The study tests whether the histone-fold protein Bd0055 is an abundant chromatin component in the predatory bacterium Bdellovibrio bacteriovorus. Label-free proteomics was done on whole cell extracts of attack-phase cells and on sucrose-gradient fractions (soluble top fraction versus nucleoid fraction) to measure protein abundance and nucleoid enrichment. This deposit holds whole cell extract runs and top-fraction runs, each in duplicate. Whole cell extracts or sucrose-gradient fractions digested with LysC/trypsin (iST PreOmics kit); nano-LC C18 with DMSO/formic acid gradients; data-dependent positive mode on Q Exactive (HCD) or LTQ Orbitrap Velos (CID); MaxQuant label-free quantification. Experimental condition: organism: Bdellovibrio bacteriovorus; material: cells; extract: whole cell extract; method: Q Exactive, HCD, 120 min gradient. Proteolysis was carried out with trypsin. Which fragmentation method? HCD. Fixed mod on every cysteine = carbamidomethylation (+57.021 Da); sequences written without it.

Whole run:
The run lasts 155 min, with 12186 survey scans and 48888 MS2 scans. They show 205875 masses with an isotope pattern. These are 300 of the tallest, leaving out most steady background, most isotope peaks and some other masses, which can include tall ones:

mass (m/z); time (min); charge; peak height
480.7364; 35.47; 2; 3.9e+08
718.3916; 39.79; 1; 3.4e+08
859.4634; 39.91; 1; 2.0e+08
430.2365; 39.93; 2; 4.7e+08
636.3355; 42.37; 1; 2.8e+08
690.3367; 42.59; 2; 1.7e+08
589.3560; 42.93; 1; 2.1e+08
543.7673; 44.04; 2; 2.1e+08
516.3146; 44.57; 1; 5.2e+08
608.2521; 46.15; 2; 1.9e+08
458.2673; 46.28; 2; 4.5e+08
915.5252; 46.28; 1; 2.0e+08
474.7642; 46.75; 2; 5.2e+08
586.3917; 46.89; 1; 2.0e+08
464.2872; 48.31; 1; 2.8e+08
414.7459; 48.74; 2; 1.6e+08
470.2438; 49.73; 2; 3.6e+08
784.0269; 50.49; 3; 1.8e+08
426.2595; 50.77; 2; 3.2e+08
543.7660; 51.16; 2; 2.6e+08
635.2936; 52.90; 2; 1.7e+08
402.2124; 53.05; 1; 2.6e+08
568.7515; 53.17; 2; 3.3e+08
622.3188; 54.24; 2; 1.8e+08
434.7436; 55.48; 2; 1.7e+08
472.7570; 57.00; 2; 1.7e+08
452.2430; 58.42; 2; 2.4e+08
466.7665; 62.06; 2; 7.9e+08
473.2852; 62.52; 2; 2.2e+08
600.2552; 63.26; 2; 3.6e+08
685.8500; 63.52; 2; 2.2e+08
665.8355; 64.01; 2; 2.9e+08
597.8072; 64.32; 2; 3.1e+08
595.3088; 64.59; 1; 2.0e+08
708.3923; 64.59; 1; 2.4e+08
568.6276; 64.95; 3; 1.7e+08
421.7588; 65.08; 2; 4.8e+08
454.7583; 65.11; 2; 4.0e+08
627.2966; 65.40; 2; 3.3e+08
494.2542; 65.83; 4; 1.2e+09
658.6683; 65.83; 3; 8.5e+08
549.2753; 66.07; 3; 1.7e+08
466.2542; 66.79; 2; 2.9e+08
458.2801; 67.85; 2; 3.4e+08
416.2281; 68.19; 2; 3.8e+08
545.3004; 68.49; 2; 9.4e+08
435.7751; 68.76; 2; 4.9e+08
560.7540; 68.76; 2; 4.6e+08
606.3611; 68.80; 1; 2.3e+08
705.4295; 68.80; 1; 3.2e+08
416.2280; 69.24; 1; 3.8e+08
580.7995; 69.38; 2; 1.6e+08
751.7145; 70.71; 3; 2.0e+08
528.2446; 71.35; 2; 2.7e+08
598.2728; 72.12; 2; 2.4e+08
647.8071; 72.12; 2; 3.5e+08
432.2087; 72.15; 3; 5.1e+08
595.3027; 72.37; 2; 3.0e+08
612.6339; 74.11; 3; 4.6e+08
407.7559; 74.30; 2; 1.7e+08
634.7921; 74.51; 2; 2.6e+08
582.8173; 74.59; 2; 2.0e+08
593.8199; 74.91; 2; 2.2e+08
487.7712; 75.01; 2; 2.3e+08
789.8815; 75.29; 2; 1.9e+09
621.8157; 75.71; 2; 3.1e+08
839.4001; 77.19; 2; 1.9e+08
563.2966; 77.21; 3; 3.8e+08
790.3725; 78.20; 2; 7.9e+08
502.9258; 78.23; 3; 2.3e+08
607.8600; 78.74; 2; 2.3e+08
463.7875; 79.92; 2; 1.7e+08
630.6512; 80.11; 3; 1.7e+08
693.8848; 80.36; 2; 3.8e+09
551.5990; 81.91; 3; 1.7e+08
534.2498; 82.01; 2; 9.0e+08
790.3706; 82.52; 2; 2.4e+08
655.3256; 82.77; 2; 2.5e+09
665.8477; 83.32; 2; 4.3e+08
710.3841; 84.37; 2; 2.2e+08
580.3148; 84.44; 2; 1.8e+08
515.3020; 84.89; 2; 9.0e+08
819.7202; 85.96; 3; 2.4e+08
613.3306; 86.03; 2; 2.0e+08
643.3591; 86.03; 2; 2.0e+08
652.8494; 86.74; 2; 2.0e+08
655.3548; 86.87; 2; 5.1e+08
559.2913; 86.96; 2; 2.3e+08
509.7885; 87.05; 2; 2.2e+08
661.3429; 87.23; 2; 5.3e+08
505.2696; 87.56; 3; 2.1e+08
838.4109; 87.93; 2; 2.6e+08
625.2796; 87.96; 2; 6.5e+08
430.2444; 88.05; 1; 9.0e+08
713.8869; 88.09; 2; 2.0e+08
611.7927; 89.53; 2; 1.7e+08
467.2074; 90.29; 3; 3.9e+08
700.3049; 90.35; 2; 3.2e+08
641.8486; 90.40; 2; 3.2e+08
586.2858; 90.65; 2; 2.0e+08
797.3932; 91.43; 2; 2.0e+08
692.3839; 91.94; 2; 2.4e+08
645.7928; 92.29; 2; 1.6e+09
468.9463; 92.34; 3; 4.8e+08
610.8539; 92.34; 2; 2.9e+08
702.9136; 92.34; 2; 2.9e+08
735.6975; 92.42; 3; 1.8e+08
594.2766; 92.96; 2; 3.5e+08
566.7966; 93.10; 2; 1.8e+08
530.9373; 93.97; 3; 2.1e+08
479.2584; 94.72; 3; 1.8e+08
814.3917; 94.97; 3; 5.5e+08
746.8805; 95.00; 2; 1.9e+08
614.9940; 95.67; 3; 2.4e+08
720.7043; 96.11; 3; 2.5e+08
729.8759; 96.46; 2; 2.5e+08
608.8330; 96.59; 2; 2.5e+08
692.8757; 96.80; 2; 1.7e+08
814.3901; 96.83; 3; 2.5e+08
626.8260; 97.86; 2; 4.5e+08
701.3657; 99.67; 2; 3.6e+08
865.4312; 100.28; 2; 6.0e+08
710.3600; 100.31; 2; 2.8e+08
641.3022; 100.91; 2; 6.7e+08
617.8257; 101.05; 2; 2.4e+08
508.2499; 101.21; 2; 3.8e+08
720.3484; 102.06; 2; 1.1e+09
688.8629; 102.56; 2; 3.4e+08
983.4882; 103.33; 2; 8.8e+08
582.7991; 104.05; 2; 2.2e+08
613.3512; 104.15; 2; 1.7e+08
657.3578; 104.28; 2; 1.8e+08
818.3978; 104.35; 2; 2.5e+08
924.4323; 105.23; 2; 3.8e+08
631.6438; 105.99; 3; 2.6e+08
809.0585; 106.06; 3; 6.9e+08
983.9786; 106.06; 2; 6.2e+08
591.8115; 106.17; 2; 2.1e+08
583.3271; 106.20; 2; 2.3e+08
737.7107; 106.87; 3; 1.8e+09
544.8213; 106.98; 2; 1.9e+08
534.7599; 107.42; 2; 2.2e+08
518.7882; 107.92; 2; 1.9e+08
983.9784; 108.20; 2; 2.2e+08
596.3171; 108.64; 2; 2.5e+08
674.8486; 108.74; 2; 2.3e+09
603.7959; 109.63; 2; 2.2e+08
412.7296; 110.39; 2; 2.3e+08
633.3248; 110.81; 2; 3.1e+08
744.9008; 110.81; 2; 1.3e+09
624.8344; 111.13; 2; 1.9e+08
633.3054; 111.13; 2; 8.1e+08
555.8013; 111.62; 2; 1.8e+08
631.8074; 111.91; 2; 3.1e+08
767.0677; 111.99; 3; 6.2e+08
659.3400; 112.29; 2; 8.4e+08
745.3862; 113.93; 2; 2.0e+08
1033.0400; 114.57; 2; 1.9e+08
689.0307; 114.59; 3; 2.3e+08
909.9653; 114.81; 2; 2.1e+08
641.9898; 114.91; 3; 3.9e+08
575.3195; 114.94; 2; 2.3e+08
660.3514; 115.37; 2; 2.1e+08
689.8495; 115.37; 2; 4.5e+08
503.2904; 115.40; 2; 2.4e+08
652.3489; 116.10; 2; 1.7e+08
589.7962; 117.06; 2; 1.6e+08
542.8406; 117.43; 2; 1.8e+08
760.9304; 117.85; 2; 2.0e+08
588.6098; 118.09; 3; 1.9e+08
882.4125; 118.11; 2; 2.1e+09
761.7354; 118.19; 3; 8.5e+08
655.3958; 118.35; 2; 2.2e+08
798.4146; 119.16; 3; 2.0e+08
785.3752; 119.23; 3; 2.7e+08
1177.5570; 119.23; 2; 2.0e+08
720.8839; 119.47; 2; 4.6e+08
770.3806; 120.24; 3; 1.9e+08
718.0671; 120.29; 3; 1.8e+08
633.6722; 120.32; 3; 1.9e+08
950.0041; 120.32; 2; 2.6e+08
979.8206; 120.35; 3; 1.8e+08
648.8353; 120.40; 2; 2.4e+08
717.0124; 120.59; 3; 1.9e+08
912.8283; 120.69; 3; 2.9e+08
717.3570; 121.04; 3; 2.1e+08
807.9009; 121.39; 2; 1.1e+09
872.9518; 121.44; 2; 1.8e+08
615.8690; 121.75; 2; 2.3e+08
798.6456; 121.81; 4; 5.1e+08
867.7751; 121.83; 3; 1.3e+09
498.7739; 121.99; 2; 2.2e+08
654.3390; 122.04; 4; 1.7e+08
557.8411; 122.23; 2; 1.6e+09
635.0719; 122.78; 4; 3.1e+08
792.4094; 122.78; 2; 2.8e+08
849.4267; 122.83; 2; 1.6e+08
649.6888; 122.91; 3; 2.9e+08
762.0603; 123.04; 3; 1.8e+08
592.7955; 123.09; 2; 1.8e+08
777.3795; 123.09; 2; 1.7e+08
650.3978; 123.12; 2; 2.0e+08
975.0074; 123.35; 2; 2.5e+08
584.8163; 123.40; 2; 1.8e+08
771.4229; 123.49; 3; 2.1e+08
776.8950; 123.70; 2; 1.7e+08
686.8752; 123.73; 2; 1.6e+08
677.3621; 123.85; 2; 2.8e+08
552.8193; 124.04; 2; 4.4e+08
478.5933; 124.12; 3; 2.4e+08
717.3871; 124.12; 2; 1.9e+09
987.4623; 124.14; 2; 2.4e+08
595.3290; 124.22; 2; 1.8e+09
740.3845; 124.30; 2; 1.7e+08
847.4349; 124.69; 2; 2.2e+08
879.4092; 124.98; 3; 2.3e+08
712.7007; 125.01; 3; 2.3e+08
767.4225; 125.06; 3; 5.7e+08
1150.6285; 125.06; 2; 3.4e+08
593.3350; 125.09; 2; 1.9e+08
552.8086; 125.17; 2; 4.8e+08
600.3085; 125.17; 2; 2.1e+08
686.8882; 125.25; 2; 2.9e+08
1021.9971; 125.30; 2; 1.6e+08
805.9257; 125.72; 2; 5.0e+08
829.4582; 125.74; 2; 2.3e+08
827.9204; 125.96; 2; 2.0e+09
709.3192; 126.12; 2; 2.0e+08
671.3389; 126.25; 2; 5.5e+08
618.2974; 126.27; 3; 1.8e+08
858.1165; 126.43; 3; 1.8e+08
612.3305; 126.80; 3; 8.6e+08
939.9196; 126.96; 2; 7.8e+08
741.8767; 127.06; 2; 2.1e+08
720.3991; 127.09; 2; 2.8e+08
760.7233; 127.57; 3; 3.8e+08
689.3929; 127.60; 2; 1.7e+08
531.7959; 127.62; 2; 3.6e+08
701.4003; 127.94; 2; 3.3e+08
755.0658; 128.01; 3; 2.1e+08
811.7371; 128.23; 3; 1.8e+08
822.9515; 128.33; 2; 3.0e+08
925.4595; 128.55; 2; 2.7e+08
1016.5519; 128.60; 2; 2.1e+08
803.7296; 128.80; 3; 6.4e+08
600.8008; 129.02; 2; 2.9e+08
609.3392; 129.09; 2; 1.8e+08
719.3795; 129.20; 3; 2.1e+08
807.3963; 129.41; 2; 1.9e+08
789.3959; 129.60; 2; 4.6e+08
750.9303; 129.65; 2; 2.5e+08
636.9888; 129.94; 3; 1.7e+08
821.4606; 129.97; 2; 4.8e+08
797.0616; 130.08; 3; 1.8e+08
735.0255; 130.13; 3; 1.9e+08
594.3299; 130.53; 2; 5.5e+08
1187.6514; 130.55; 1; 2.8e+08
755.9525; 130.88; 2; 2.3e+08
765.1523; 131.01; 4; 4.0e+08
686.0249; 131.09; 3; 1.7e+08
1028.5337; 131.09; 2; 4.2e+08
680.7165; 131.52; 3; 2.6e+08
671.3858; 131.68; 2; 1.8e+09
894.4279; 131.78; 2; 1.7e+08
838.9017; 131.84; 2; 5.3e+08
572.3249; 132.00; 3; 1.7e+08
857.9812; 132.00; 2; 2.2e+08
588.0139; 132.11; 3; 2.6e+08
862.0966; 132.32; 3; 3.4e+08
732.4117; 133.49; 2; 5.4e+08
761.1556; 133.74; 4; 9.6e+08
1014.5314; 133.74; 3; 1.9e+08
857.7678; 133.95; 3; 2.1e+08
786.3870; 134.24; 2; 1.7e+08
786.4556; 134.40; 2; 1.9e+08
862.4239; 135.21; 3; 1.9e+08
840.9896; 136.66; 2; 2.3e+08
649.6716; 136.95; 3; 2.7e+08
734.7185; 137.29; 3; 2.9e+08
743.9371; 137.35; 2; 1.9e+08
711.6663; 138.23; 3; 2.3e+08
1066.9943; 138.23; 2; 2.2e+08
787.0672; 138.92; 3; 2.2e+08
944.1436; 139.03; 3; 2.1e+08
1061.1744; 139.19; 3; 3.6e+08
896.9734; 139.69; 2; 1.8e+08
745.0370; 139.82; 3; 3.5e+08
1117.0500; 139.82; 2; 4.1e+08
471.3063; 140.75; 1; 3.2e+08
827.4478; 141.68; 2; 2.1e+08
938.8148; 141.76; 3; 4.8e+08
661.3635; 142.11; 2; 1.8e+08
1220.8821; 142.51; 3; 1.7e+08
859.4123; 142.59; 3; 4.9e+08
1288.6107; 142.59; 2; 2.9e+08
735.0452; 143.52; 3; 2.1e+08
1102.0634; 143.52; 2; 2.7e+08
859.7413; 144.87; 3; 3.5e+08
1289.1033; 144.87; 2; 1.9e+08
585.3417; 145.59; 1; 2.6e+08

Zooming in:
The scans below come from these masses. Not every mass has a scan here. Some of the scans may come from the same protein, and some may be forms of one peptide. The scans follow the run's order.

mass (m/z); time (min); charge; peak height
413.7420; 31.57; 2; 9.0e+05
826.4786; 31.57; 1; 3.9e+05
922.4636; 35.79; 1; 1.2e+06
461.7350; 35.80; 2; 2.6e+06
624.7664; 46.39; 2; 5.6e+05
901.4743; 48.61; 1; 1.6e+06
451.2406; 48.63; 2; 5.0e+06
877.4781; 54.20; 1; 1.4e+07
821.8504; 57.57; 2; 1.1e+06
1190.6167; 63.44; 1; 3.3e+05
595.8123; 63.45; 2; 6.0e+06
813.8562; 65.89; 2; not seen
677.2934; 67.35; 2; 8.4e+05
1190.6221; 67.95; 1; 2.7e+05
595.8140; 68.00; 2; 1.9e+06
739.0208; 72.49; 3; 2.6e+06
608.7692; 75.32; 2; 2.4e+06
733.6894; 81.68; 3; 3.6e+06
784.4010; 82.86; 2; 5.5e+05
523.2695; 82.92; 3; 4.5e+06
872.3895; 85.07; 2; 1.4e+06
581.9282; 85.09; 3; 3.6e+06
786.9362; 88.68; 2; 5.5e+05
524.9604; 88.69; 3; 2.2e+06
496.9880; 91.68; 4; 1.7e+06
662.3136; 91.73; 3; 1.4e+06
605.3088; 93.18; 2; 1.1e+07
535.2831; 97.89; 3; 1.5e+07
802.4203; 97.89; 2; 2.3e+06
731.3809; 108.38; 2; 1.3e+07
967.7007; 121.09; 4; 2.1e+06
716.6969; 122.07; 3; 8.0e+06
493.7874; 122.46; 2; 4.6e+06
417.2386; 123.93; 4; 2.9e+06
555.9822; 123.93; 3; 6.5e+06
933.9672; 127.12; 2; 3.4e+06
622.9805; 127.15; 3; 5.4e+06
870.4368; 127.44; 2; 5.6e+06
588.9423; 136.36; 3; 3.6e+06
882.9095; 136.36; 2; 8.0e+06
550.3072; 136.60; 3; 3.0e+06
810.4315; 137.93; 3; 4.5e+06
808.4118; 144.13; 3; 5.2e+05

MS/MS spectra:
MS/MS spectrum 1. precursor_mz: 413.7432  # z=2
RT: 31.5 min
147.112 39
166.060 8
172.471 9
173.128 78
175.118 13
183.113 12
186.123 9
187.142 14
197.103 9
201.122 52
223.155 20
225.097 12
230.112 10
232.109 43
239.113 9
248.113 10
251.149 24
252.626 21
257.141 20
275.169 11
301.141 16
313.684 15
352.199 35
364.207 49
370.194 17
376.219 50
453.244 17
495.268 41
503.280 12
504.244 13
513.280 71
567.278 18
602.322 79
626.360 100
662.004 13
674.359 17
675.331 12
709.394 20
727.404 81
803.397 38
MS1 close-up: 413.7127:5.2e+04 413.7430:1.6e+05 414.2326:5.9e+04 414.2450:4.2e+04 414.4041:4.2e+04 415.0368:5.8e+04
Assignments:
147.112  y1 +K
275.169  y2 +Q
376.219  y3 +T
513.280  y4 +H
257.141  y4^2
626.360  y5 +L
313.684  y5^2
727.404  y6 +T
364.207  y6^2
201.122  b2 +VT
495.268  y4-H2O
709.394  y6-H2O
183.113  b2-H2O
173.128  a2
223.155  internal-LH-CO
230.112  internal-TQ
239.113  internal-HT
251.149  internal-LH
352.199  internal-TLH
453.244  internal-TLHT
Best match: VTLHTQK (99%)

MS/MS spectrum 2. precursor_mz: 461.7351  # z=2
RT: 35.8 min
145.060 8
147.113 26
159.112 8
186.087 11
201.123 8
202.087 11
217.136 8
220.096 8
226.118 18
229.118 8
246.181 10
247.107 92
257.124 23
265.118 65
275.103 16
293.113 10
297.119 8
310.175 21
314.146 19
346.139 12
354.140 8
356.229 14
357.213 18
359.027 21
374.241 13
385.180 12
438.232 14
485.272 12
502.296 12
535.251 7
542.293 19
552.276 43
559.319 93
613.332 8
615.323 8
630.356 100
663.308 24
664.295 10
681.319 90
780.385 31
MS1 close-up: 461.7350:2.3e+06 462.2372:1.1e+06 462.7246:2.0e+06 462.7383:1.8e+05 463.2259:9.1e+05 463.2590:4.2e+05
Assignments:
147.113  y1 +K
246.181  y2 +V
374.241  y3 +Q
502.296  y4 +Q
559.319  y5 +G
630.356  y6 +A
293.113  b2 +EY
356.229  y3-H2O
357.213  y3-NH3
485.272  y4-NH3
542.293  y5-NH3
613.332  y6-NH3
275.103  b2-H2O
346.139  b3-H2O
265.118  a2
186.087  internal-GQ
257.124  internal-QQ
314.146  internal-GQQ
385.180  internal-AGQQ
Best match: EYAGQQVK (99%)

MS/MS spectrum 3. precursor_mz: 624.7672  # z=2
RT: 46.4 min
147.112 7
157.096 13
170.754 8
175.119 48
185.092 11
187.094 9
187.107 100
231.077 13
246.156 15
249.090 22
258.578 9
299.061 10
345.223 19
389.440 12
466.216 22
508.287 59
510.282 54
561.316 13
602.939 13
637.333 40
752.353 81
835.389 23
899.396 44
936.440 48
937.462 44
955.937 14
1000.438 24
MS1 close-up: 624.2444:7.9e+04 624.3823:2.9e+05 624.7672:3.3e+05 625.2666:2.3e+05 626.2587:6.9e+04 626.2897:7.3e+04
Assignments:
175.119  y1 +R
246.156  y2 +A
345.223  y3 +V
508.287  y4 +Y
637.333  y5 +E
752.353  y6 +D
899.396  y7 +M(ox)
1000.438  y8 +T
249.090  b2 +M(ox)T
835.389  y7-CH4SO
936.440  y8-CH4SO
185.092  b2-CH4SO
231.077  b2-H2O
Best match: M(ox)TTM(ox)DEYVAR (99%)

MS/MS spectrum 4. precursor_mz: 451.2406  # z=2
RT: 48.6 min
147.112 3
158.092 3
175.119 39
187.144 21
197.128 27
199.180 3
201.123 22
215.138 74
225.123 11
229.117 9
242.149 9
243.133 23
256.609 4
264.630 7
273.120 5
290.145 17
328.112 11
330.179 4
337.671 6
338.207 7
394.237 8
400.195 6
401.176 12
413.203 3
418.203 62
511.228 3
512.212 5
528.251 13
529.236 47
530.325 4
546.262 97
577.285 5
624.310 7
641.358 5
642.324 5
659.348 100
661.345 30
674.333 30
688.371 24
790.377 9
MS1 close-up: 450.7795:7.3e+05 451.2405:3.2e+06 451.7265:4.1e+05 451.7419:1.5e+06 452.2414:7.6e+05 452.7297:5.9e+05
Assignments:
175.119  y1 +R
290.145  y2 +D
418.203  y3 +Q
546.262  y4 +Q
659.348  y5 +L
330.179  y5^2
243.133  b2 +EL
158.092  y1-NH3
273.120  y2-NH3
400.195  y3-H2O
401.176  y3-NH3
528.251  y4-H2O
529.236  y4-NH3
264.630  y4-H2O^2
642.324  y5-NH3
225.123  b2-H2O
338.207  b3-H2O
215.138  a2
242.149  internal-LQ
Best match: ELLQQDR (99%)

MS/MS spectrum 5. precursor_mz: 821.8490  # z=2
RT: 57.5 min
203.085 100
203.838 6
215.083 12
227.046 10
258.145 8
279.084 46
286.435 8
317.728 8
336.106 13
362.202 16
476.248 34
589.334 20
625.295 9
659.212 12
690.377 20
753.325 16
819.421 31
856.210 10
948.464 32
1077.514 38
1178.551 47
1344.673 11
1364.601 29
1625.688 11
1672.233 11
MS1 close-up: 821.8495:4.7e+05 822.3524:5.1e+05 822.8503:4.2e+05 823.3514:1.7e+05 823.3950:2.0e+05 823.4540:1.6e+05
Assignments:
362.202  y3 +SQK
476.248  y4 +N
589.334  y5 +L
690.377  y6 +T
819.421  y7 +E
948.464  y8 +E
1077.514  y9 +E
1178.551  y10 +T
1364.601  y12 +GE
279.084  b2 +M(ox)M
336.106  b3 +G
258.145  y2-NH3
215.083  b2-CH4SO
Best match: M(ox)MGETEEETLNSQK (50%); alternatively MM(ox)GETEEETLNSQK (50%)
The site of the modification is ambiguous.

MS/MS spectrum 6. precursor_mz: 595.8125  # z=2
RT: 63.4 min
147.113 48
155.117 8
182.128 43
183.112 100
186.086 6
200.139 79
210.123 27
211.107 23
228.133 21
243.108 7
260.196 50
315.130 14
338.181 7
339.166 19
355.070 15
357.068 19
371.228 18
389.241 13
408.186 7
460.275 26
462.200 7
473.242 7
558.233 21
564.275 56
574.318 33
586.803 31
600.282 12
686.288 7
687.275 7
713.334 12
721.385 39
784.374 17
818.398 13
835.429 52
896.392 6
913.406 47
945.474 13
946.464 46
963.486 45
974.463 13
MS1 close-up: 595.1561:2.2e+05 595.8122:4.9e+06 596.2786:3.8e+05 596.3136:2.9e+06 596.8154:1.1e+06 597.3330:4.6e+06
Assignments:
147.113  y1 +K
260.196  y2 +I
389.241  y3 +E
460.275  y4 +A
574.318  y5 +N
721.385  y6 +F
835.429  y7 +N
963.486  y8 +Q
228.133  b2 +QV
371.228  y3-H2O
818.398  y7-NH3
945.474  y8-H2O
946.464  y8-NH3
473.242  y8-H2O^2
210.123  b2-H2O
211.107  b2-NH3
338.181  b3-H2O
339.166  b3-NH3
600.282  b5-NH3
713.334  b6-H2O
784.374  b7-H2O
913.406  b8-H2O
200.139  a2
586.803  precursor-H2O^2
186.086  internal-NA
243.108  internal-QN
315.130  internal-NAE
462.200  internal-FNAE
Best match: QVQNFNAEIK (99%)

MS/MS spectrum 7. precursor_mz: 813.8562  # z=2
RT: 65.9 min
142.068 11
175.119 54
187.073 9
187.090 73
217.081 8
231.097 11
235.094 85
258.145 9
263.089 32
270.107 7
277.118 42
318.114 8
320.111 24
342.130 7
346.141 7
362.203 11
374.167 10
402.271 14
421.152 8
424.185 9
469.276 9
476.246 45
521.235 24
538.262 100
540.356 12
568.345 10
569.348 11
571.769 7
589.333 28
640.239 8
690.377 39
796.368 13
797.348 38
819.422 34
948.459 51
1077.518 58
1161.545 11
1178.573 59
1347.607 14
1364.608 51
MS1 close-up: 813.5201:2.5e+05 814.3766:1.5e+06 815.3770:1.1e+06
Assignments:
362.203  y3 +SQK
476.246  y4 +N
589.333  y5 +L
690.377  y6 +T
819.422  y7 +E
948.459  y8 +E
1077.518  y9 +E
1178.573  y10 +T
1364.608  y12 +GE
263.089  b2 +MM
320.111  b3 +G
258.145  y2-NH3
1161.545  y10-NH3
1347.607  y12-NH3
235.094  a2
187.073  internal-GE
231.097  internal-ET
318.114  internal-MGE
Best match: MMGETEEETLNSQK (99%)

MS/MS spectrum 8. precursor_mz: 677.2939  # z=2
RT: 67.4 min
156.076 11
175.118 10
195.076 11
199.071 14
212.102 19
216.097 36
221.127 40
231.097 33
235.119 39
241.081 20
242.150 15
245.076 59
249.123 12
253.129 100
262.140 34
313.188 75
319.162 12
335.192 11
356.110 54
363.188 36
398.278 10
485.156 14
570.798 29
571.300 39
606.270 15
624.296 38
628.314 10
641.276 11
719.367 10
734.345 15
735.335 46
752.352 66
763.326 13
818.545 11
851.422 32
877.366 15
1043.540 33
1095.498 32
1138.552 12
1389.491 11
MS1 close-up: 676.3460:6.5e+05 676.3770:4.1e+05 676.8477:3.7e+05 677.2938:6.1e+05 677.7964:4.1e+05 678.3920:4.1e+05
Assignments:
262.140  y2 +DK
363.188  y3 +T
624.296  y5 +NF
752.352  y6 +Q
851.422  y7 +V
1095.498  y9 +DE
734.345  y6-H2O
735.335  y6-NH3
241.081  b2-H2O
356.110  b3-H2O
485.156  b4-H2O
231.097  a2
Best match: EEDEVQNFTDK (99%)

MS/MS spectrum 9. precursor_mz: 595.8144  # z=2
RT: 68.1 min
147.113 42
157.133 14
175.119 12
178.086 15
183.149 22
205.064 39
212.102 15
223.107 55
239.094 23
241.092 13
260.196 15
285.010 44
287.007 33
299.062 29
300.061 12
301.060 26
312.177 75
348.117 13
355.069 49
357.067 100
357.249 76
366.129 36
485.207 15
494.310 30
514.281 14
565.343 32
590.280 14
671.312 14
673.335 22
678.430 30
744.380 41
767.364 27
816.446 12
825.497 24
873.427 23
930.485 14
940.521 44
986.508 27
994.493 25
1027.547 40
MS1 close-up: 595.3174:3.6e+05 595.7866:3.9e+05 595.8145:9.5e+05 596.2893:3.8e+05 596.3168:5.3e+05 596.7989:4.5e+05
Assignments:
147.113  y1 +K
260.196  y2 +I
357.249  y3 +P
494.310  y4 +H
565.343  y5 +A
678.430  y6 +I
825.497  y7 +F
940.521  y8 +D
1027.547  y9 +S
514.281  y9^2
366.129  b3 +YSD
348.117  b3-H2O
223.107  a2
Best match: YSDFIAHPIK (99%)

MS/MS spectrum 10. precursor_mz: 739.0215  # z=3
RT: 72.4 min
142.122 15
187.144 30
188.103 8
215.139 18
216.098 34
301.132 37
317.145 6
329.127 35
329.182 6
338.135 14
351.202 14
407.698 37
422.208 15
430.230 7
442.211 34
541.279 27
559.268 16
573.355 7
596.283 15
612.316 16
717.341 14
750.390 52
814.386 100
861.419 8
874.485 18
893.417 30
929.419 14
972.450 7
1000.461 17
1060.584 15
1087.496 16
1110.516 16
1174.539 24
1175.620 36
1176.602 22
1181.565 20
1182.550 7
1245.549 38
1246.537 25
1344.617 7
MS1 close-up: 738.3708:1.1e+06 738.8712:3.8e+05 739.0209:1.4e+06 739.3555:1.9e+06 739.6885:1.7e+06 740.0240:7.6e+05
Assignments:
422.208  y3 +M(ox)QK
559.268  y4 +H
717.341  y6 +SA
814.386  y7 +P
407.698  y7^2
929.419  y8 +D
1000.461  y9 +A
1087.496  y10 +S
1174.539  y11 +S
1245.549  y12 +A
1344.617  y13 +V
893.417  y17^2
215.139  b2 +LT
329.182  b3 +N
430.230  b4 +T
750.390  y7-CH4SO
1110.516  y11-CH4SO
861.419  y17-CH4SO^2
187.144  a2
188.103  internal-TN-CO
216.098  internal-TN
317.145  internal-TNT
329.127  internal-PAC
442.211  internal-PACL
541.279  internal-PACLV
612.316  internal-PACLVA
Best match: LTNTPACLVASSADPSAHM(ox)QK (99%)

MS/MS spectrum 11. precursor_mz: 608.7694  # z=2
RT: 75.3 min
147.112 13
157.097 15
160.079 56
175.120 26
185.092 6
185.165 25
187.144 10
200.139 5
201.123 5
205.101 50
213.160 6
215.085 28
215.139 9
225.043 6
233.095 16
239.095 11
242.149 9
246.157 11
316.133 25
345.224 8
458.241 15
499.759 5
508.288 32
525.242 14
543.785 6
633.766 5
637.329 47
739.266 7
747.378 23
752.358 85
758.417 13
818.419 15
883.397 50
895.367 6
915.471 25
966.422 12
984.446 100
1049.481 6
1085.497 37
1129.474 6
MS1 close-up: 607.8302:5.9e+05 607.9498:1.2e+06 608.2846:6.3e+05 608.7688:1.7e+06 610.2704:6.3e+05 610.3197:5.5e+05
Compared with scan 3, this peptide measures about 32.00 Da lighter. Recurring here: that scan's y1, y2, y3, y4, y5 and y6.
Assignments:
175.120  y1 +R
246.157  y2 +A
345.224  y3 +V
508.288  y4 +Y
637.329  y5 +E
752.358  y6 +D
883.397  y7 +M
984.446  y8 +T
1085.497  y9 +T
233.095  b2 +MT
215.085  b2-H2O
316.133  b3-H2O
205.101  a2
Best match: MTTMDEYVAR (99%)

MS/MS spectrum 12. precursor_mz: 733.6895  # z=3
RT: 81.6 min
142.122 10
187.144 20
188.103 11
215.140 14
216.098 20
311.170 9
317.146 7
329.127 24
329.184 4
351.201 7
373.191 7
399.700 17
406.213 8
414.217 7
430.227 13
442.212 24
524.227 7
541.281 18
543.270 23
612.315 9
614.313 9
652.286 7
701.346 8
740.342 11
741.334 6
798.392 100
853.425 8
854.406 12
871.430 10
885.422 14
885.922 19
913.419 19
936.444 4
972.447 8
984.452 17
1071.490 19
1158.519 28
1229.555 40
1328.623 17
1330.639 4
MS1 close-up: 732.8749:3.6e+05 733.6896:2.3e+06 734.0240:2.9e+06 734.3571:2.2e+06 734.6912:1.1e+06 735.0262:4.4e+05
Relative to scan 10, this peptide measures about 16.00 Da lighter. Recurring here: scan 10's b2, b3 and b4. Moved by the same mass, divided by the ion's charge: that scan's y3 to 406.213, y4 to 543.270, y6 to 701.346, y7 to 798.392, y7^2 to 399.700.
Assignments:
406.213  y3 +MQK
543.270  y4 +H
614.313  y5 +A
701.346  y6 +S
798.392  y7 +P
399.700  y7^2
913.419  y8 +D
984.452  y9 +A
1071.490  y10 +S
1158.519  y11 +S
1229.555  y12 +A
1328.623  y13 +V
885.422  y17^2
215.140  b2 +LT
329.184  b3 +N
430.227  b4 +T
871.430  b8
311.170  b3-H2O
740.342  b7-H2O
741.334  b7-NH3
853.425  b8-H2O
854.406  b8-NH3
187.144  a2
188.103  internal-TN-CO
216.098  internal-TN
317.146  internal-TNT
329.127  internal-PAC
373.191  internal-CLV
442.212  internal-PACL
524.227  internal-PSAHM
541.281  internal-PACLV
612.315  internal-PACLVA
652.286  internal-PSAHMQ
885.922  y17^2 isotope
Best match: LTNTPACLVASSADPSAHMQK (99%)

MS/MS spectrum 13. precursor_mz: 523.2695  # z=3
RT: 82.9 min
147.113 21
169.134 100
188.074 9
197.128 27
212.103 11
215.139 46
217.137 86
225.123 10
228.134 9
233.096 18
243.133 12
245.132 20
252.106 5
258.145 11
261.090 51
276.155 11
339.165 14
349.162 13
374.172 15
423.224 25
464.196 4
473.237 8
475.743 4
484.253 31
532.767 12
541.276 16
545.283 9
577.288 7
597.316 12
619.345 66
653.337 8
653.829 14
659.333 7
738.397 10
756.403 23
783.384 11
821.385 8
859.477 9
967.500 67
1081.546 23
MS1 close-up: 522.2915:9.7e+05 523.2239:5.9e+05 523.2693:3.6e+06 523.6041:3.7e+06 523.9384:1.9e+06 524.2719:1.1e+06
Assignments:
147.113  y1 +K
276.155  y2 +E
423.224  y3 +F
619.345  y5 +PV
756.403  y6 +H
967.500  y8 +PN
484.253  y8^2
1081.546  y9 +N
541.276  y9^2
245.132  b2 +IM
374.172  b3 +E
258.145  y2-H2O
738.397  y6-H2O
475.743  y8-NH3^2
532.767  y9-NH3^2
653.337  y11-H2O^2
653.829  y11-NH3^2
217.137  a2
169.134  internal-PV-CO
197.128  internal-PV
212.103  internal-NP
215.139  internal-EI-CO
225.123  internal-EI-H2O
228.134  internal-IN
233.096  internal-ME-CO
243.133  internal-EI
261.090  internal-ME
349.162  internal-PNH
473.237  internal-PVFE
545.283  internal-PNHPV
Best match: IMEINPNHPVFEK (99%)

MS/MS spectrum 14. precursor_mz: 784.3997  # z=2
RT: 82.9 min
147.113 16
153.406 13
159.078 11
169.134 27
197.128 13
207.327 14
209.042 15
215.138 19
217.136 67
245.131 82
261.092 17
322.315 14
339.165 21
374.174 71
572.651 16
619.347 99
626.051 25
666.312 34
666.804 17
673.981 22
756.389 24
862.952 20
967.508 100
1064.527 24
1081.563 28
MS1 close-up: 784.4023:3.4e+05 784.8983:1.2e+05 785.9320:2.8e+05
Same neutral mass as scan 13, at another charge and at about the same time. The peaks in common include scan 13's b2, b3, y1, y5, y6, y8 and y9.
Assignments:
147.113  y1 +K
619.347  y5
756.389  y6 +H
967.508  y8 +PN
1081.563  y9 +N
245.131  b2 +IM
374.174  b3 +E
1064.527  y9-NH3
217.136  a2
169.134  internal-PV-CO
197.128  internal-PV
261.092  internal-ME
Best match: IMEINPNHPVFEK (99%)

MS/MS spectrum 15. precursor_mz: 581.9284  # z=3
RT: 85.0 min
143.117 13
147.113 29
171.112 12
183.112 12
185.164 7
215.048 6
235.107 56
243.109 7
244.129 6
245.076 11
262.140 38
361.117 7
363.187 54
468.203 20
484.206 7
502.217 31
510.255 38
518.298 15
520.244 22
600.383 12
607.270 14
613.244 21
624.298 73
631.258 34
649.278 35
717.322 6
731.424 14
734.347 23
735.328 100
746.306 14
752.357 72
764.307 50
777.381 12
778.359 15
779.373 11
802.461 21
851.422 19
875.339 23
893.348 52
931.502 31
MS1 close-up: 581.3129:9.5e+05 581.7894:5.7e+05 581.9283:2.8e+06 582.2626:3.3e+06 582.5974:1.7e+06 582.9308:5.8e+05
Compared with scan 8, the neutral mass is about 390.19 Da heavier. Shared peaks include scan 8's y2, y3, y5, y6 and y7.
Assignments:
147.113  y1 +K
262.140  y2 +D
363.187  y3 +T
510.255  y4 +F
624.298  y5 +N
752.357  y6 +Q
851.422  y7 +V
520.244  b4
649.278  b5 +E
764.307  b6 +D
893.348  b7 +E
244.129  y2-H2O
607.270  y5-NH3
734.347  y6-H2O
735.328  y6-NH3
746.306  b6-H2O
875.339  b7-H2O
235.107  a2
243.109  internal-QN
245.076  internal-ED
502.217  internal-KEED
Best match: DFKEEDEVQNFTDK (99%)

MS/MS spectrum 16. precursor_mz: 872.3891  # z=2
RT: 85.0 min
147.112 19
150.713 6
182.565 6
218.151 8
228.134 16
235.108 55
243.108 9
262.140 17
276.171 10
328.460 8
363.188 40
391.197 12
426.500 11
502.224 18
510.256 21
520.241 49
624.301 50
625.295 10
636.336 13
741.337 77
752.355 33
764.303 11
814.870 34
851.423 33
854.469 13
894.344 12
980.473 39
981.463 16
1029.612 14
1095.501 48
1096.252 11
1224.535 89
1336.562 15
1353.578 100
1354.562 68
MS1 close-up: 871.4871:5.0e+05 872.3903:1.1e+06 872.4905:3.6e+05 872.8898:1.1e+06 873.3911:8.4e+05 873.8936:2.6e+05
The same neutral mass as scan 15, in a different charge state and at about the same time. Shared peaks include scan 15's b6, y1, y2, y3, y4, y5, y6 and y7.
Assignments:
147.112  y1 +K
262.140  y2 +D
363.188  y3 +T
510.256  y4 +F
624.301  y5 +N
752.355  y6 +Q
851.423  y7 +V
980.473  y8 +E
1095.501  y9 +D
1224.535  y10 +E
1353.578  y11 +E
741.337  y12^2 +K
814.870  y13^2 +F
391.197  b3 +DFK
520.241  b4 +E
764.303  b6 +ED
1336.562  y11-NH3
502.224  b4-H2O
235.108  a2
228.134  internal-VQ
243.108  internal-QN
276.171  internal-FK
Best match: DFKEEDEVQNFTDK (99%)

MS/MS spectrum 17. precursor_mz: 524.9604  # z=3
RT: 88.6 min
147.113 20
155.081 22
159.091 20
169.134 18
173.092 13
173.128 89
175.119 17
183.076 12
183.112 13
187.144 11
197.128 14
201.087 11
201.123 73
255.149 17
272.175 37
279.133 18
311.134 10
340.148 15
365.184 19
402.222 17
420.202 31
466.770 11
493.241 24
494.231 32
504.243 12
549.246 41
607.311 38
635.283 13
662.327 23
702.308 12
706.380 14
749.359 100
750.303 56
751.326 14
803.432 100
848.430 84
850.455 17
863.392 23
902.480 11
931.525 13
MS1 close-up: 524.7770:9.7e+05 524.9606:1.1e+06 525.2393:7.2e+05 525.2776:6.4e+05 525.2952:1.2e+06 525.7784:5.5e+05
Assignments:
147.113  y1 +K
365.184  y3 +SM
494.231  y4 +E
607.311  y5 +L
706.380  y6 +V
803.432  y7 +P
402.222  y7^2
931.525  y8 +K
183.076  b2-NH3
311.134  b3-H2O
Best match: QAEVTLKPVLESMK (99%)
Probably co-isolated: WLDMAEER/2 at m/z 525.24, with y1 175.119, y4 504.243, y5 635.283, y6 750.303, y7 863.392

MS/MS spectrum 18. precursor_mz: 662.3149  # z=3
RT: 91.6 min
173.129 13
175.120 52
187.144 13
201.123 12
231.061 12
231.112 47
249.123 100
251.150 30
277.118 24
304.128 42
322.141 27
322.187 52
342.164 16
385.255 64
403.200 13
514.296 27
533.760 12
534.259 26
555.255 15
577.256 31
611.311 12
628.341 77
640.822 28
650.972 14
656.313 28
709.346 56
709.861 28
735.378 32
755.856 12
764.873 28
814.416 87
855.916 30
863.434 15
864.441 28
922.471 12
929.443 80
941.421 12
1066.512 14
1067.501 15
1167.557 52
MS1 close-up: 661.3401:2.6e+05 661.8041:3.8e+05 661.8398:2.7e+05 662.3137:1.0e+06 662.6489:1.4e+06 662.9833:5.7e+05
Assignments:
175.120  y1 +R
385.255  y3 +PL
514.296  y4 +E
628.341  y5 +N
814.416  y6 +W
929.443  y7 +D
1066.512  y8 +H
533.760  y8^2
1167.557  y9 +T
640.822  y10^2 +L
709.346  y11^2 +H
277.118  b2 +EF
611.311  y5-NH3
764.873  y12-NH3^2
577.256  b9-H2O^2
249.123  a2
656.313  precursor-H2O^3
251.150  internal-HL
Best match: EFYQHLTHDWNEPLR (99%)

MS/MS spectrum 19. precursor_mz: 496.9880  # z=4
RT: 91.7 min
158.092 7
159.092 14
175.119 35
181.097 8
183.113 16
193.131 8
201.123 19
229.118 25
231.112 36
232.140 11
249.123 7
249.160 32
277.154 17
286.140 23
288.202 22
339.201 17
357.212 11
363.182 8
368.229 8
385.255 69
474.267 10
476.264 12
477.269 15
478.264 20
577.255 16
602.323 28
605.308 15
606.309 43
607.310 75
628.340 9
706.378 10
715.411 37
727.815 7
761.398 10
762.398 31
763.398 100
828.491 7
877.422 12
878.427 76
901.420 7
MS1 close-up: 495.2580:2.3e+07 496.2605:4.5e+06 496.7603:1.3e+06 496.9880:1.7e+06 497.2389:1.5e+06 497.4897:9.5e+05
The same neutral mass as scan 18, at another charge and at about the same time. Shared peaks include that scan's y1, y3 and y5.
Assignments:
175.119  y1 +R
288.202  y2 +L
385.255  y3 +P
193.131  y3^2
628.340  y5 +NE
158.092  y1-NH3
368.229  y3-NH3
901.420  b7-H2O
577.255  b9-H2O^2
727.815  b11-NH3^2
249.123  a2
159.092  imm W
Best match: EFYQHLTHDWNEPLR (90%)
Probably co-isolated: YLIQELGR/2 at m/z 496.28, with y2 232.140, b2 277.154, y4 474.267, y5 602.323, y6 715.411, y7 828.491

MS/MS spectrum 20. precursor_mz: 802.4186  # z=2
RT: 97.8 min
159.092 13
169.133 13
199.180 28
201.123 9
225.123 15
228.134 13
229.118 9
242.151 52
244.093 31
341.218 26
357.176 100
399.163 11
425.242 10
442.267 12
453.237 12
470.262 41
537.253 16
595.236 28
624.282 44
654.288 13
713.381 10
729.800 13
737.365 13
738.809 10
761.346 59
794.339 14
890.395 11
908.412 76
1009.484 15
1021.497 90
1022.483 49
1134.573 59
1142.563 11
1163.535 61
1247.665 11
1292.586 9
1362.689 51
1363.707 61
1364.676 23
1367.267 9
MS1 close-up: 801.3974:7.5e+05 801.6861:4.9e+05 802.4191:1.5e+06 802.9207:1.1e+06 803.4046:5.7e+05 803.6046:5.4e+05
Assignments:
537.253  y5
624.282  y6 +S
761.346  y7 +H
908.412  y8 +F
1021.497  y9 +L
1134.573  y10 +L
1247.665  y11 +L
1362.689  y12 +D
242.151  b2 +LQ
357.176  b3 +D
470.262  b4 +L
890.395  y8-H2O
737.365  y13-NH3^2
225.123  b2-NH3
453.237  b4-NH3
442.267  a4
201.123  internal-DL-CO
229.118  internal-DL
244.093  internal-QD
Best match: LQDLLLFHSTSSDK (99%)

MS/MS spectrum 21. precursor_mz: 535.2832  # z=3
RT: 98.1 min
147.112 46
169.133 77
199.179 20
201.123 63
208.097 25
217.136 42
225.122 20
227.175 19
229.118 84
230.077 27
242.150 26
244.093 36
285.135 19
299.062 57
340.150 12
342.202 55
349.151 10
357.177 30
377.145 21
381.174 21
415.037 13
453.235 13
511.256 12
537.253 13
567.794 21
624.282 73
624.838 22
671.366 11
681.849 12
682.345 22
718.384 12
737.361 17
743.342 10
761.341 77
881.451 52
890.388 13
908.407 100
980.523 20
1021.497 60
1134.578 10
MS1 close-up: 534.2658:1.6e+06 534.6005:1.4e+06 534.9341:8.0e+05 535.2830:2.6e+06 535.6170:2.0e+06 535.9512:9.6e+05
Same neutral mass as scan 20, at another charge and at about the same time. Recurring here: that scan's b2, b3, y5, y6, y7, y8, y9 and y10.
Assignments:
147.112  y1 +K
537.253  y5
624.282  y6 +S
761.341  y7 +H
381.174  y7^2
908.407  y8 +F
1021.497  y9 +L
511.256  y9^2
1134.578  y10 +L
567.794  y10^2
681.849  y12^2 +DL
242.150  b2 +LQ
357.177  b3 +D
737.361  y13-NH3^2
225.122  b2-NH3
340.150  b3-NH3
453.235  b4-NH3
199.179  internal-LL-CO
201.123  internal-DL-CO
227.175  internal-LL
229.118  internal-DL
244.093  internal-QD
285.135  internal-FH
342.202  internal-DLL
Best match: LQDLLLFHSTSSDK (99%)

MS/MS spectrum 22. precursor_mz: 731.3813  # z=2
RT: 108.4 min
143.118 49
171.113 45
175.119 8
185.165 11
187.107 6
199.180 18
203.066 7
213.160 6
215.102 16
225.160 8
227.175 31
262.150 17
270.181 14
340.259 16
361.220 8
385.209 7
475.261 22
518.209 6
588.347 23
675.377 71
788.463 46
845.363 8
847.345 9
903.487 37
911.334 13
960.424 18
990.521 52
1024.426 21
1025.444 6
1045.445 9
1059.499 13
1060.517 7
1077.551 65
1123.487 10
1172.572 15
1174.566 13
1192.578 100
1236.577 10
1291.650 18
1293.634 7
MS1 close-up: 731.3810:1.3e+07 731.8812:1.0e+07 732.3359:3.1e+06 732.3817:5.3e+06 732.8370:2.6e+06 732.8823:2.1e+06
Assignments:
175.119  y1 +R
262.150  y2 +S
361.220  y3 +V
475.261  y4 +N
588.347  y5 +L
675.377  y6 +S
788.463  y7 +L
903.487  y8 +D
990.521  y9 +S
1077.551  y10 +S
1192.578  y11 +D
1291.650  y12 +V
171.113  b2 +GL
270.181  b3 +V
385.209  b4 +D
1060.517  y10-NH3
1174.566  y11-H2O
143.118  a2
185.165  internal-LV-CO
187.107  internal-VS
203.066  internal-DS
213.160  internal-LV
215.102  internal-VD
Best match: GLVDSSDLSLNVSR (99%)
Probably co-isolated: IILVIEDDETM(ox)R/2 at m/z 731.88, with b2 227.175, b3 340.259, y7 911.334, y8 1024.426, y9 1123.487, y10 1236.577

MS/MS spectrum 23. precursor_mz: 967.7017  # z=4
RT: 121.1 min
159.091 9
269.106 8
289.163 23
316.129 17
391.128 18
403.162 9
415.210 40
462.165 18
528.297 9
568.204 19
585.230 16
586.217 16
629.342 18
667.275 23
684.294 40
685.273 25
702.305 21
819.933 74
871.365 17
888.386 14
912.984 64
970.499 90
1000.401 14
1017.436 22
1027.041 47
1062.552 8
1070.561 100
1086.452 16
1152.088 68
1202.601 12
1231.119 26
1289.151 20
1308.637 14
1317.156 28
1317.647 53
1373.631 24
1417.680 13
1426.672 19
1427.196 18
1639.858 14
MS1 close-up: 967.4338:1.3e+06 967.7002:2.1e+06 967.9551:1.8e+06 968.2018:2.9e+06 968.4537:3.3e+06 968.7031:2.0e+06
Assignments:
415.210  y3 +HMK
528.297  y4 +L
629.342  y5 +T
819.933  y15^2
912.984  y17^2 +SV
970.499  y18^2 +D
1027.041  y19^2 +L
1070.561  y20^2 +S
1152.088  y21^2 +Y
1202.601  y22^2 +T
1231.119  y23^2 +G
1317.156  y25^2 +GD
702.305  b8
888.386  b9 +W
1017.436  b10 +E
1308.637  y25-NH3^2
1417.680  y27-NH3^2
585.230  b7-H2O
586.217  b7-NH3
684.294  b8-H2O
685.273  b8-NH3
871.365  b9-NH3
1000.401  b10-NH3
1086.452  b11-H2O
269.106  internal-HM
316.129  internal-WE
391.128  internal-SMGD
403.162  internal-WES
159.091  imm W
1317.647  y25^2 isotope
Best match: AGSNDGTVWESMGDGTYSLDSVPRPEGTGTTITLHMK (90%)

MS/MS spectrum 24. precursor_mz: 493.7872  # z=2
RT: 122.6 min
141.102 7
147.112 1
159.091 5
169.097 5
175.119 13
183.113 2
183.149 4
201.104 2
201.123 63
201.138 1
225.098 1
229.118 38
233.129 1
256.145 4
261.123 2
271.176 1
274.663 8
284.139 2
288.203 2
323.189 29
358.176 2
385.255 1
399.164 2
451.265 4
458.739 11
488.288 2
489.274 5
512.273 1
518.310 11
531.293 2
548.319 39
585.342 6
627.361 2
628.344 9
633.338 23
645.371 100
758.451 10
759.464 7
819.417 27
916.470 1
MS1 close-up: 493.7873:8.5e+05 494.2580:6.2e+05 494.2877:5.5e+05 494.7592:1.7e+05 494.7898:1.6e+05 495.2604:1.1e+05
Assignments:
175.119  y1 +R
288.203  y2 +L
451.265  y3 +Y
548.319  y4 +P
274.663  y4^2
645.371  y5 +P
323.189  y5^2
758.451  y6 +L
229.118  b2 +DL
271.176  y2-NH3
531.293  y4-NH3
628.344  y5-NH3
201.123  a2
233.129  internal-PY-CO
261.123  internal-PY
358.176  internal-PPY
Best match: DLLPPYLR (99%)
Probably co-isolated: APWDMVLR/2 at m/z 494.26, with b2 169.097, y4 518.310, y5 633.338, y6 819.417, y7 916.470

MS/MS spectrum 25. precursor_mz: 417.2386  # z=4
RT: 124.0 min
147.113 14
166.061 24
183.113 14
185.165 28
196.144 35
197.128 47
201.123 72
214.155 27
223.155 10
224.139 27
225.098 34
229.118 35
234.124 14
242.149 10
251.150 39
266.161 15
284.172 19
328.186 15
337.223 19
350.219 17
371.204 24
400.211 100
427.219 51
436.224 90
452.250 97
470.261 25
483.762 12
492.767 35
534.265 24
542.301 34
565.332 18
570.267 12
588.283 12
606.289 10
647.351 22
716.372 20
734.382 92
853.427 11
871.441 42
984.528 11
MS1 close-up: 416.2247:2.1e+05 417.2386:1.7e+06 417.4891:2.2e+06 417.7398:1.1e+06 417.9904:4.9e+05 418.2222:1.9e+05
Assignments:
147.113  y1 +K
284.172  y2 +H
371.204  y3 +S
534.265  y4 +Y
647.351  y5 +L
734.382  y6 +S
871.441  y7 +H
436.224  y7^2
984.528  y8 +I
492.767  y8^2
542.301  y9^2 +V
242.149  b2 +QL
470.261  b4 +LD
266.161  y2-H2O
716.372  y6-H2O
853.427  y7-H2O
427.219  y7-H2O^2
483.762  y8-H2O^2
224.139  b2-H2O
337.223  b3-H2O
452.250  b4-H2O
565.332  b5-H2O
214.155  a2
183.113  internal-SL-H2O
201.123  internal-SL
223.155  internal-IH-CO
225.098  internal-HS
229.118  internal-LD
251.150  internal-IH
328.186  internal-DIV
350.219  internal-VIH
Best match: QLLDIVIHSLYSHK (99%)

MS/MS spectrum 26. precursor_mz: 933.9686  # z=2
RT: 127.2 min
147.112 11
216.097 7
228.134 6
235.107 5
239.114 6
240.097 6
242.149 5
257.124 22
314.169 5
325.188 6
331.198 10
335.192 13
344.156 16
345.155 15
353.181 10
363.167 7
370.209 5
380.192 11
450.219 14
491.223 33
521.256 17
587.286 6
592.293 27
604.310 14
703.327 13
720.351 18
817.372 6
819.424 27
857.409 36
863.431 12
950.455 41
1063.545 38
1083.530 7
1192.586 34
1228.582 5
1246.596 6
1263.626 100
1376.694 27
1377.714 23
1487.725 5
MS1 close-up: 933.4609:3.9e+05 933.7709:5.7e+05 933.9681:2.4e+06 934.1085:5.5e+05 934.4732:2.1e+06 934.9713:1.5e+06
Assignments:
147.112  y1 +K
335.192  y3 +ST
450.219  y4 +D
521.256  y5 +A
592.293  y6 +A
720.351  y7 +Q
819.424  y8 +V
950.455  y9 +M
1063.545  y10 +L
1192.586  y11 +E
1263.626  y12 +A
1376.694  y13 +I
235.107  b2 +FS
363.167  b3 +Q
491.223  b4 +Q
604.310  b5 +I
703.327  y7-NH3
1246.596  y12-NH3
1487.725  y14-NH3
345.155  b3-H2O
587.286  b5-NH3
216.097  internal-SQ
228.134  internal-VQ
242.149  internal-QI
257.124  internal-QQ
314.169  internal-IAE
344.156  internal-SQQ
370.209  internal-QQI
Best match: FSQQIAELMVQAADSTK (99%)

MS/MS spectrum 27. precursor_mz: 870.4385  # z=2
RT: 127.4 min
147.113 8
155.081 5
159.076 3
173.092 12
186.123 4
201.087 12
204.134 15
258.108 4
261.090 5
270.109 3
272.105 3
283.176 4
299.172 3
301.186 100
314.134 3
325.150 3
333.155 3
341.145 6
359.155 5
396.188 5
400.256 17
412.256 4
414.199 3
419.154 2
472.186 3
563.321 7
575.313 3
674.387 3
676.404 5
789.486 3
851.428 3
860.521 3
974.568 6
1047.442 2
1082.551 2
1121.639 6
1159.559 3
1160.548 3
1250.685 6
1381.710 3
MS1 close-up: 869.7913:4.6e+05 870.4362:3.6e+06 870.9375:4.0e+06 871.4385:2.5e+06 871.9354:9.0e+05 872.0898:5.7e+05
Assignments:
147.113  y1 +K
204.134  y2 +G
301.186  y3 +P
400.256  y4 +V
563.321  y5 +Y
676.404  y6 +L
789.486  y7 +L
860.521  y8 +A
974.568  y9 +N
1121.639  y10 +F
1250.685  y11 +E
1381.710  y12 +M
201.087  b2 +AE
258.108  b3 +G
359.155  b4 +T
186.123  y2-H2O
283.176  y3-H2O
341.145  b4-H2O
472.186  b5-H2O
1047.442  b10-NH3
1159.559  b11-H2O
173.092  a2
155.081  internal-PG
159.076  internal-GT
261.090  internal-ME
299.172  internal-NAL
333.155  internal-FNA
412.256  internal-NALL
Best match: AEGTMEFNALLYVPGK (99%)

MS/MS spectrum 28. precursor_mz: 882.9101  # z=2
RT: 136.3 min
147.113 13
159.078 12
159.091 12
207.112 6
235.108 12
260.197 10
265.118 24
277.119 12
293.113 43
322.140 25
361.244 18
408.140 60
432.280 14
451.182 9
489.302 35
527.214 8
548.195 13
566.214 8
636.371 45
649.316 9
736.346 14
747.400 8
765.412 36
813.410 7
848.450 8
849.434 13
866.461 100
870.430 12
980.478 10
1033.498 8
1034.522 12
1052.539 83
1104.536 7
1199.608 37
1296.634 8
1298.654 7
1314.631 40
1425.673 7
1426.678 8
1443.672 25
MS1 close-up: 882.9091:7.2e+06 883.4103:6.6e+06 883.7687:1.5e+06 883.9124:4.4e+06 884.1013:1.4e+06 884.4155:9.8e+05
Assignments:
147.113  y1 +K
260.197  y2 +L
361.244  y3 +T
432.280  y4 +A
489.302  y5 +G
636.371  y6 +F
765.412  y7 +E
866.461  y8 +T
1052.539  y9 +W
1199.608  y10 +F
1314.631  y11 +D
1443.672  y12 +E
159.078  b2 +SA
322.140  b3 +Y
451.182  b4 +E
566.214  b5 +D
747.400  y7-H2O
848.450  y8-H2O
849.434  y8-NH3
1034.522  y9-H2O
1296.634  y11-H2O
1425.673  y12-H2O
548.195  b5-H2O
207.112  internal-AY-CO
235.108  internal-AY
265.118  internal-YE-CO
277.119  internal-EF
293.113  internal-YE
408.140  internal-YED
159.091  imm W
1426.678  y12-H2O isotope
Best match: SAYEDFWTEFGATLK (99%)

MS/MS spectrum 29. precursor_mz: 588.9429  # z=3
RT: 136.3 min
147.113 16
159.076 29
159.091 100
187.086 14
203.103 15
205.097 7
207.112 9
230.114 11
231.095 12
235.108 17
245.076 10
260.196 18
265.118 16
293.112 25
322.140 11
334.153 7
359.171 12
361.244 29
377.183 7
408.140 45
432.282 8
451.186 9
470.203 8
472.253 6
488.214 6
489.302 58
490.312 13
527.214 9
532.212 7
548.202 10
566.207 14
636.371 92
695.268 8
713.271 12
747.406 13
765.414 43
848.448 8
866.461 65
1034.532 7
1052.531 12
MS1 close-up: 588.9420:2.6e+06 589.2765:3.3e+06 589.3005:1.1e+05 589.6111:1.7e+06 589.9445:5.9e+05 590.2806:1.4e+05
Same neutral mass as scan 28, at another charge and at about the same time. Recurring here: scan 28's y2, y3, y4, y5, y6, y7, y8 and y9.
Assignments:
147.113  y1 +K
260.196  y2 +L
361.244  y3 +T
432.282  y4 +A
489.302  y5 +G
636.371  y6 +F
765.414  y7 +E
866.461  y8 +T
1052.531  y9 +W
159.076  b2 +SA
322.140  b3 +Y
451.186  b4 +E
566.207  b5 +D
713.271  b6 +F
747.406  y7-H2O
848.448  y8-H2O
1034.532  y9-H2O
548.202  b5-H2O
695.268  b6-H2O
205.097  internal-FG
207.112  internal-AY-CO
230.114  internal-GAT
235.108  internal-AY
245.076  internal-ED
265.118  internal-YE-CO
293.112  internal-YE
334.153  internal-FW
377.183  internal-FGAT
408.140  internal-YED
159.091  imm W
Best match: SAYEDFWTEFGATLK (99%)

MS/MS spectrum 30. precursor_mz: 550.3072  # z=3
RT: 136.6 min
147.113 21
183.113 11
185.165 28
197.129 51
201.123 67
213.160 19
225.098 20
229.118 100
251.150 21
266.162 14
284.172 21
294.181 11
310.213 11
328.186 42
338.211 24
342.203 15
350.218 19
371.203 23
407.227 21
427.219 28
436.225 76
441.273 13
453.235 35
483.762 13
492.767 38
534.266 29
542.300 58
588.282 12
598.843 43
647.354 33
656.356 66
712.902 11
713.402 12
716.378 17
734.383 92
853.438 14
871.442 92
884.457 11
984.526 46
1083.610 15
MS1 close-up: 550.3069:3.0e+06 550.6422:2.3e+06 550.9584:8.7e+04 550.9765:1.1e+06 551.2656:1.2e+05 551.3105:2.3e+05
Relative to scan 25, this peptide measures about 17.03 Da lighter. Shared peaks include that scan's y4, y5, y6, y7, y7^2, y8, y8^2 and y9^2. Shifted by that mass: scan 25's b4 to 453.235.
Assignments:
147.113  y1 +K
284.172  y2 +H
371.203  y3 +S
534.266  y4 +Y
647.354  y5 +L
734.383  y6 +S
871.442  y7 +H
436.225  y7^2
984.526  y8 +I
492.767  y8^2
542.300  y9^2 +V
598.843  y10^2 +I
656.356  y11^2 +D
712.902  y12^2 +L
338.211  b3 +(pyro)-QLL
453.235  b4 +D
266.162  y2-H2O
716.378  y6-H2O
853.438  y7-H2O
427.219  y7-H2O^2
483.762  y8-H2O^2
197.129  a2
310.213  a3
183.113  internal-SL-H2O
185.165  internal-IV-CO
201.123  internal-SL
213.160  internal-IV
225.098  internal-HS
229.118  internal-LD
251.150  internal-IH
328.186  internal-DIV
342.203  internal-LLD
350.218  internal-VIH
441.273  internal-LDIV
713.402  y12^2 isotope
Best match: (pyro)-QLLDIVIHSLYSHK (99%)

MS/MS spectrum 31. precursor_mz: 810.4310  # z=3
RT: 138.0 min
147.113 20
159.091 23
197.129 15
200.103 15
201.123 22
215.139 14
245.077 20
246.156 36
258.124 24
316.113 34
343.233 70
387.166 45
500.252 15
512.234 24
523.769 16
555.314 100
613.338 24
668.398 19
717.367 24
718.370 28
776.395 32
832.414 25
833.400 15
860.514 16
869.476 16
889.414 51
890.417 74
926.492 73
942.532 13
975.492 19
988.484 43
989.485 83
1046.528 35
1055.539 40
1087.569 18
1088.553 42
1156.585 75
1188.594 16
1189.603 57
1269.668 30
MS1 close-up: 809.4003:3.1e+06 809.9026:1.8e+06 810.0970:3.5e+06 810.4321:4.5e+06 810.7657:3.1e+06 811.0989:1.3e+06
Assignments:
147.113  y1 +K
343.233  y3 +PV
555.314  y5 +PD
668.398  y6 +L
869.476  y8 +SN
926.492  y9 +G
1055.539  y10 +E
1156.585  y11 +T
1269.668  y12 +L
258.124  b2 +WA
387.166  b3 +E
500.252  b4 +I
613.338  b5 +L
776.395  b6 +Y
975.492  b8 +AQ
1046.528  b9 +A
197.129  internal-PV
200.103  internal-AQ
215.139  internal-LT
159.091  imm W
Best match: WAEILYAQALLTEGSNLPDPVK selected as M+1 (99%)

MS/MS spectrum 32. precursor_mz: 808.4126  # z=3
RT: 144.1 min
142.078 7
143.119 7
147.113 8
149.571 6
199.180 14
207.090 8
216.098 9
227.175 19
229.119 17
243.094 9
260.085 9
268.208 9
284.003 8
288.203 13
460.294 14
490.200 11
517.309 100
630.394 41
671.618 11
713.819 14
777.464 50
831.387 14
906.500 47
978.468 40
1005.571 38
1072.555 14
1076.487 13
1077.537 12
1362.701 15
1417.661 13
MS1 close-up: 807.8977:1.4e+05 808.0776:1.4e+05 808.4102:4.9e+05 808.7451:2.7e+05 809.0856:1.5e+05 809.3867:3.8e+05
Assignments:
460.294  y4
517.309  y5 +G
630.394  y6 +I
777.464  y7 +F
906.500  y8 +E
1005.571  y9 +V
1362.701  y12 +EEV
227.175  b2 +II
831.387  b8
1417.661  b13
199.180  a2
229.119  internal-ID
Best match: IIDN(deam)GIGM(ox)TQEEVVEFIGTIAR selected as M+1 (90%)

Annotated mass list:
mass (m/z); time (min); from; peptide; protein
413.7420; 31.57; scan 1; VTLHTQK; htpG
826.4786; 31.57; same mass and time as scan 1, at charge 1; VTLHTQK; htpG
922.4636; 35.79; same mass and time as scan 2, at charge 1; EYAGQQVK; htpG
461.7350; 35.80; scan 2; EYAGQQVK; htpG
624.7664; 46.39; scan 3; M(ox)TTM(ox)DEYVAR; htpG
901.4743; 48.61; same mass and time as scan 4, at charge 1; ELLQQDR; htpG
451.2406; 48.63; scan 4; ELLQQDR; htpG
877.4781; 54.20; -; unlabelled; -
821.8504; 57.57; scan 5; M(ox)MGETEEETLNSQK (site uncertain); htpG
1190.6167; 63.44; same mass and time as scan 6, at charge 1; QVQNFNAEIK; htpG
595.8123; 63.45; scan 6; QVQNFNAEIK; htpG
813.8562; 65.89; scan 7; MMGETEEETLNSQK; htpG
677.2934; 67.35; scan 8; EEDEVQNFTDK; htpG
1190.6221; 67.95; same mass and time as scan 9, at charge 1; YSDFIAHPIK; htpG
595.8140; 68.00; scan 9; YSDFIAHPIK; htpG
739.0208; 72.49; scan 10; LTNTPACLVASSADPSAHM(ox)QK; htpG
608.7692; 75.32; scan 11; MTTMDEYVAR; htpG
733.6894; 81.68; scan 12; LTNTPACLVASSADPSAHMQK; htpG
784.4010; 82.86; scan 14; IMEINPNHPVFEK; htpG
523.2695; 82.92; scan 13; IMEINPNHPVFEK; htpG
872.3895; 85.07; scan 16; DFKEEDEVQNFTDK; htpG
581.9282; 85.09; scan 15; DFKEEDEVQNFTDK; htpG
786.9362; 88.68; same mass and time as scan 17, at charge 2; QAEVTLKPVLESMK; htpG
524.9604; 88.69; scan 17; QAEVTLKPVLESMK; htpG
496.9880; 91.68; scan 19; EFYQHLTHDWNEPLR; htpG
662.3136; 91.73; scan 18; EFYQHLTHDWNEPLR; htpG
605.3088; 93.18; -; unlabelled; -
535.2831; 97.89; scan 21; LQDLLLFHSTSSDK; htpG
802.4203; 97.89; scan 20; LQDLLLFHSTSSDK; htpG
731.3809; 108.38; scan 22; GLVDSSDLSLNVSR; htpG
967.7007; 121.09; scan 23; AGSNDGTVWESMGDGTYSLDSVPRPEGTGTTITLHMK; htpG
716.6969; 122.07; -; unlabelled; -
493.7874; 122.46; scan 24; DLLPPYLR; htpG
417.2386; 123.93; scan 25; QLLDIVIHSLYSHK; htpG
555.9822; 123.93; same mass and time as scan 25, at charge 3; QLLDIVIHSLYSHK; htpG
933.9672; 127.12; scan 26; FSQQIAELMVQAADSTK; htpG
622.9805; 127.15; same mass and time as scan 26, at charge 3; FSQQIAELMVQAADSTK; htpG
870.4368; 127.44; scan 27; AEGTMEFNALLYVPGK; htpG
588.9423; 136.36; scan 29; SAYEDFWTEFGATLK; htpG
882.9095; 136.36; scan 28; SAYEDFWTEFGATLK; htpG
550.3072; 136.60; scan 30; (pyro)-QLLDIVIHSLYSHK; htpG
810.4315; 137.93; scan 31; WAEILYAQALLTEGSNLPDPVK selected as M+1; htpG
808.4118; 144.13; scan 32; IIDN(deam)GIGM(ox)TQEEVVEFIGTIAR selected as M+1; htpG

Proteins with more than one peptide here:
- Scans 1, 2, 3, 4, 5, 6, 7, 8, 9, 10, 11, 12, 13, 14, 15, 16, 17, 18, 19, 20, 21, 22, 23, 24, 25, 26, 27, 28, 29, 30, 31 and 32: 23 peptides of Chaperone protein HtpG (htpG, P61184). These scans cover residues 4-27, 77-98, 135-192, 202-225, 242-256, 262-277, 306-313, 317-337, 363-377, 390-413, 496-509, 525-545, 553-560, 562-574 and 586-624 of its 625 residues.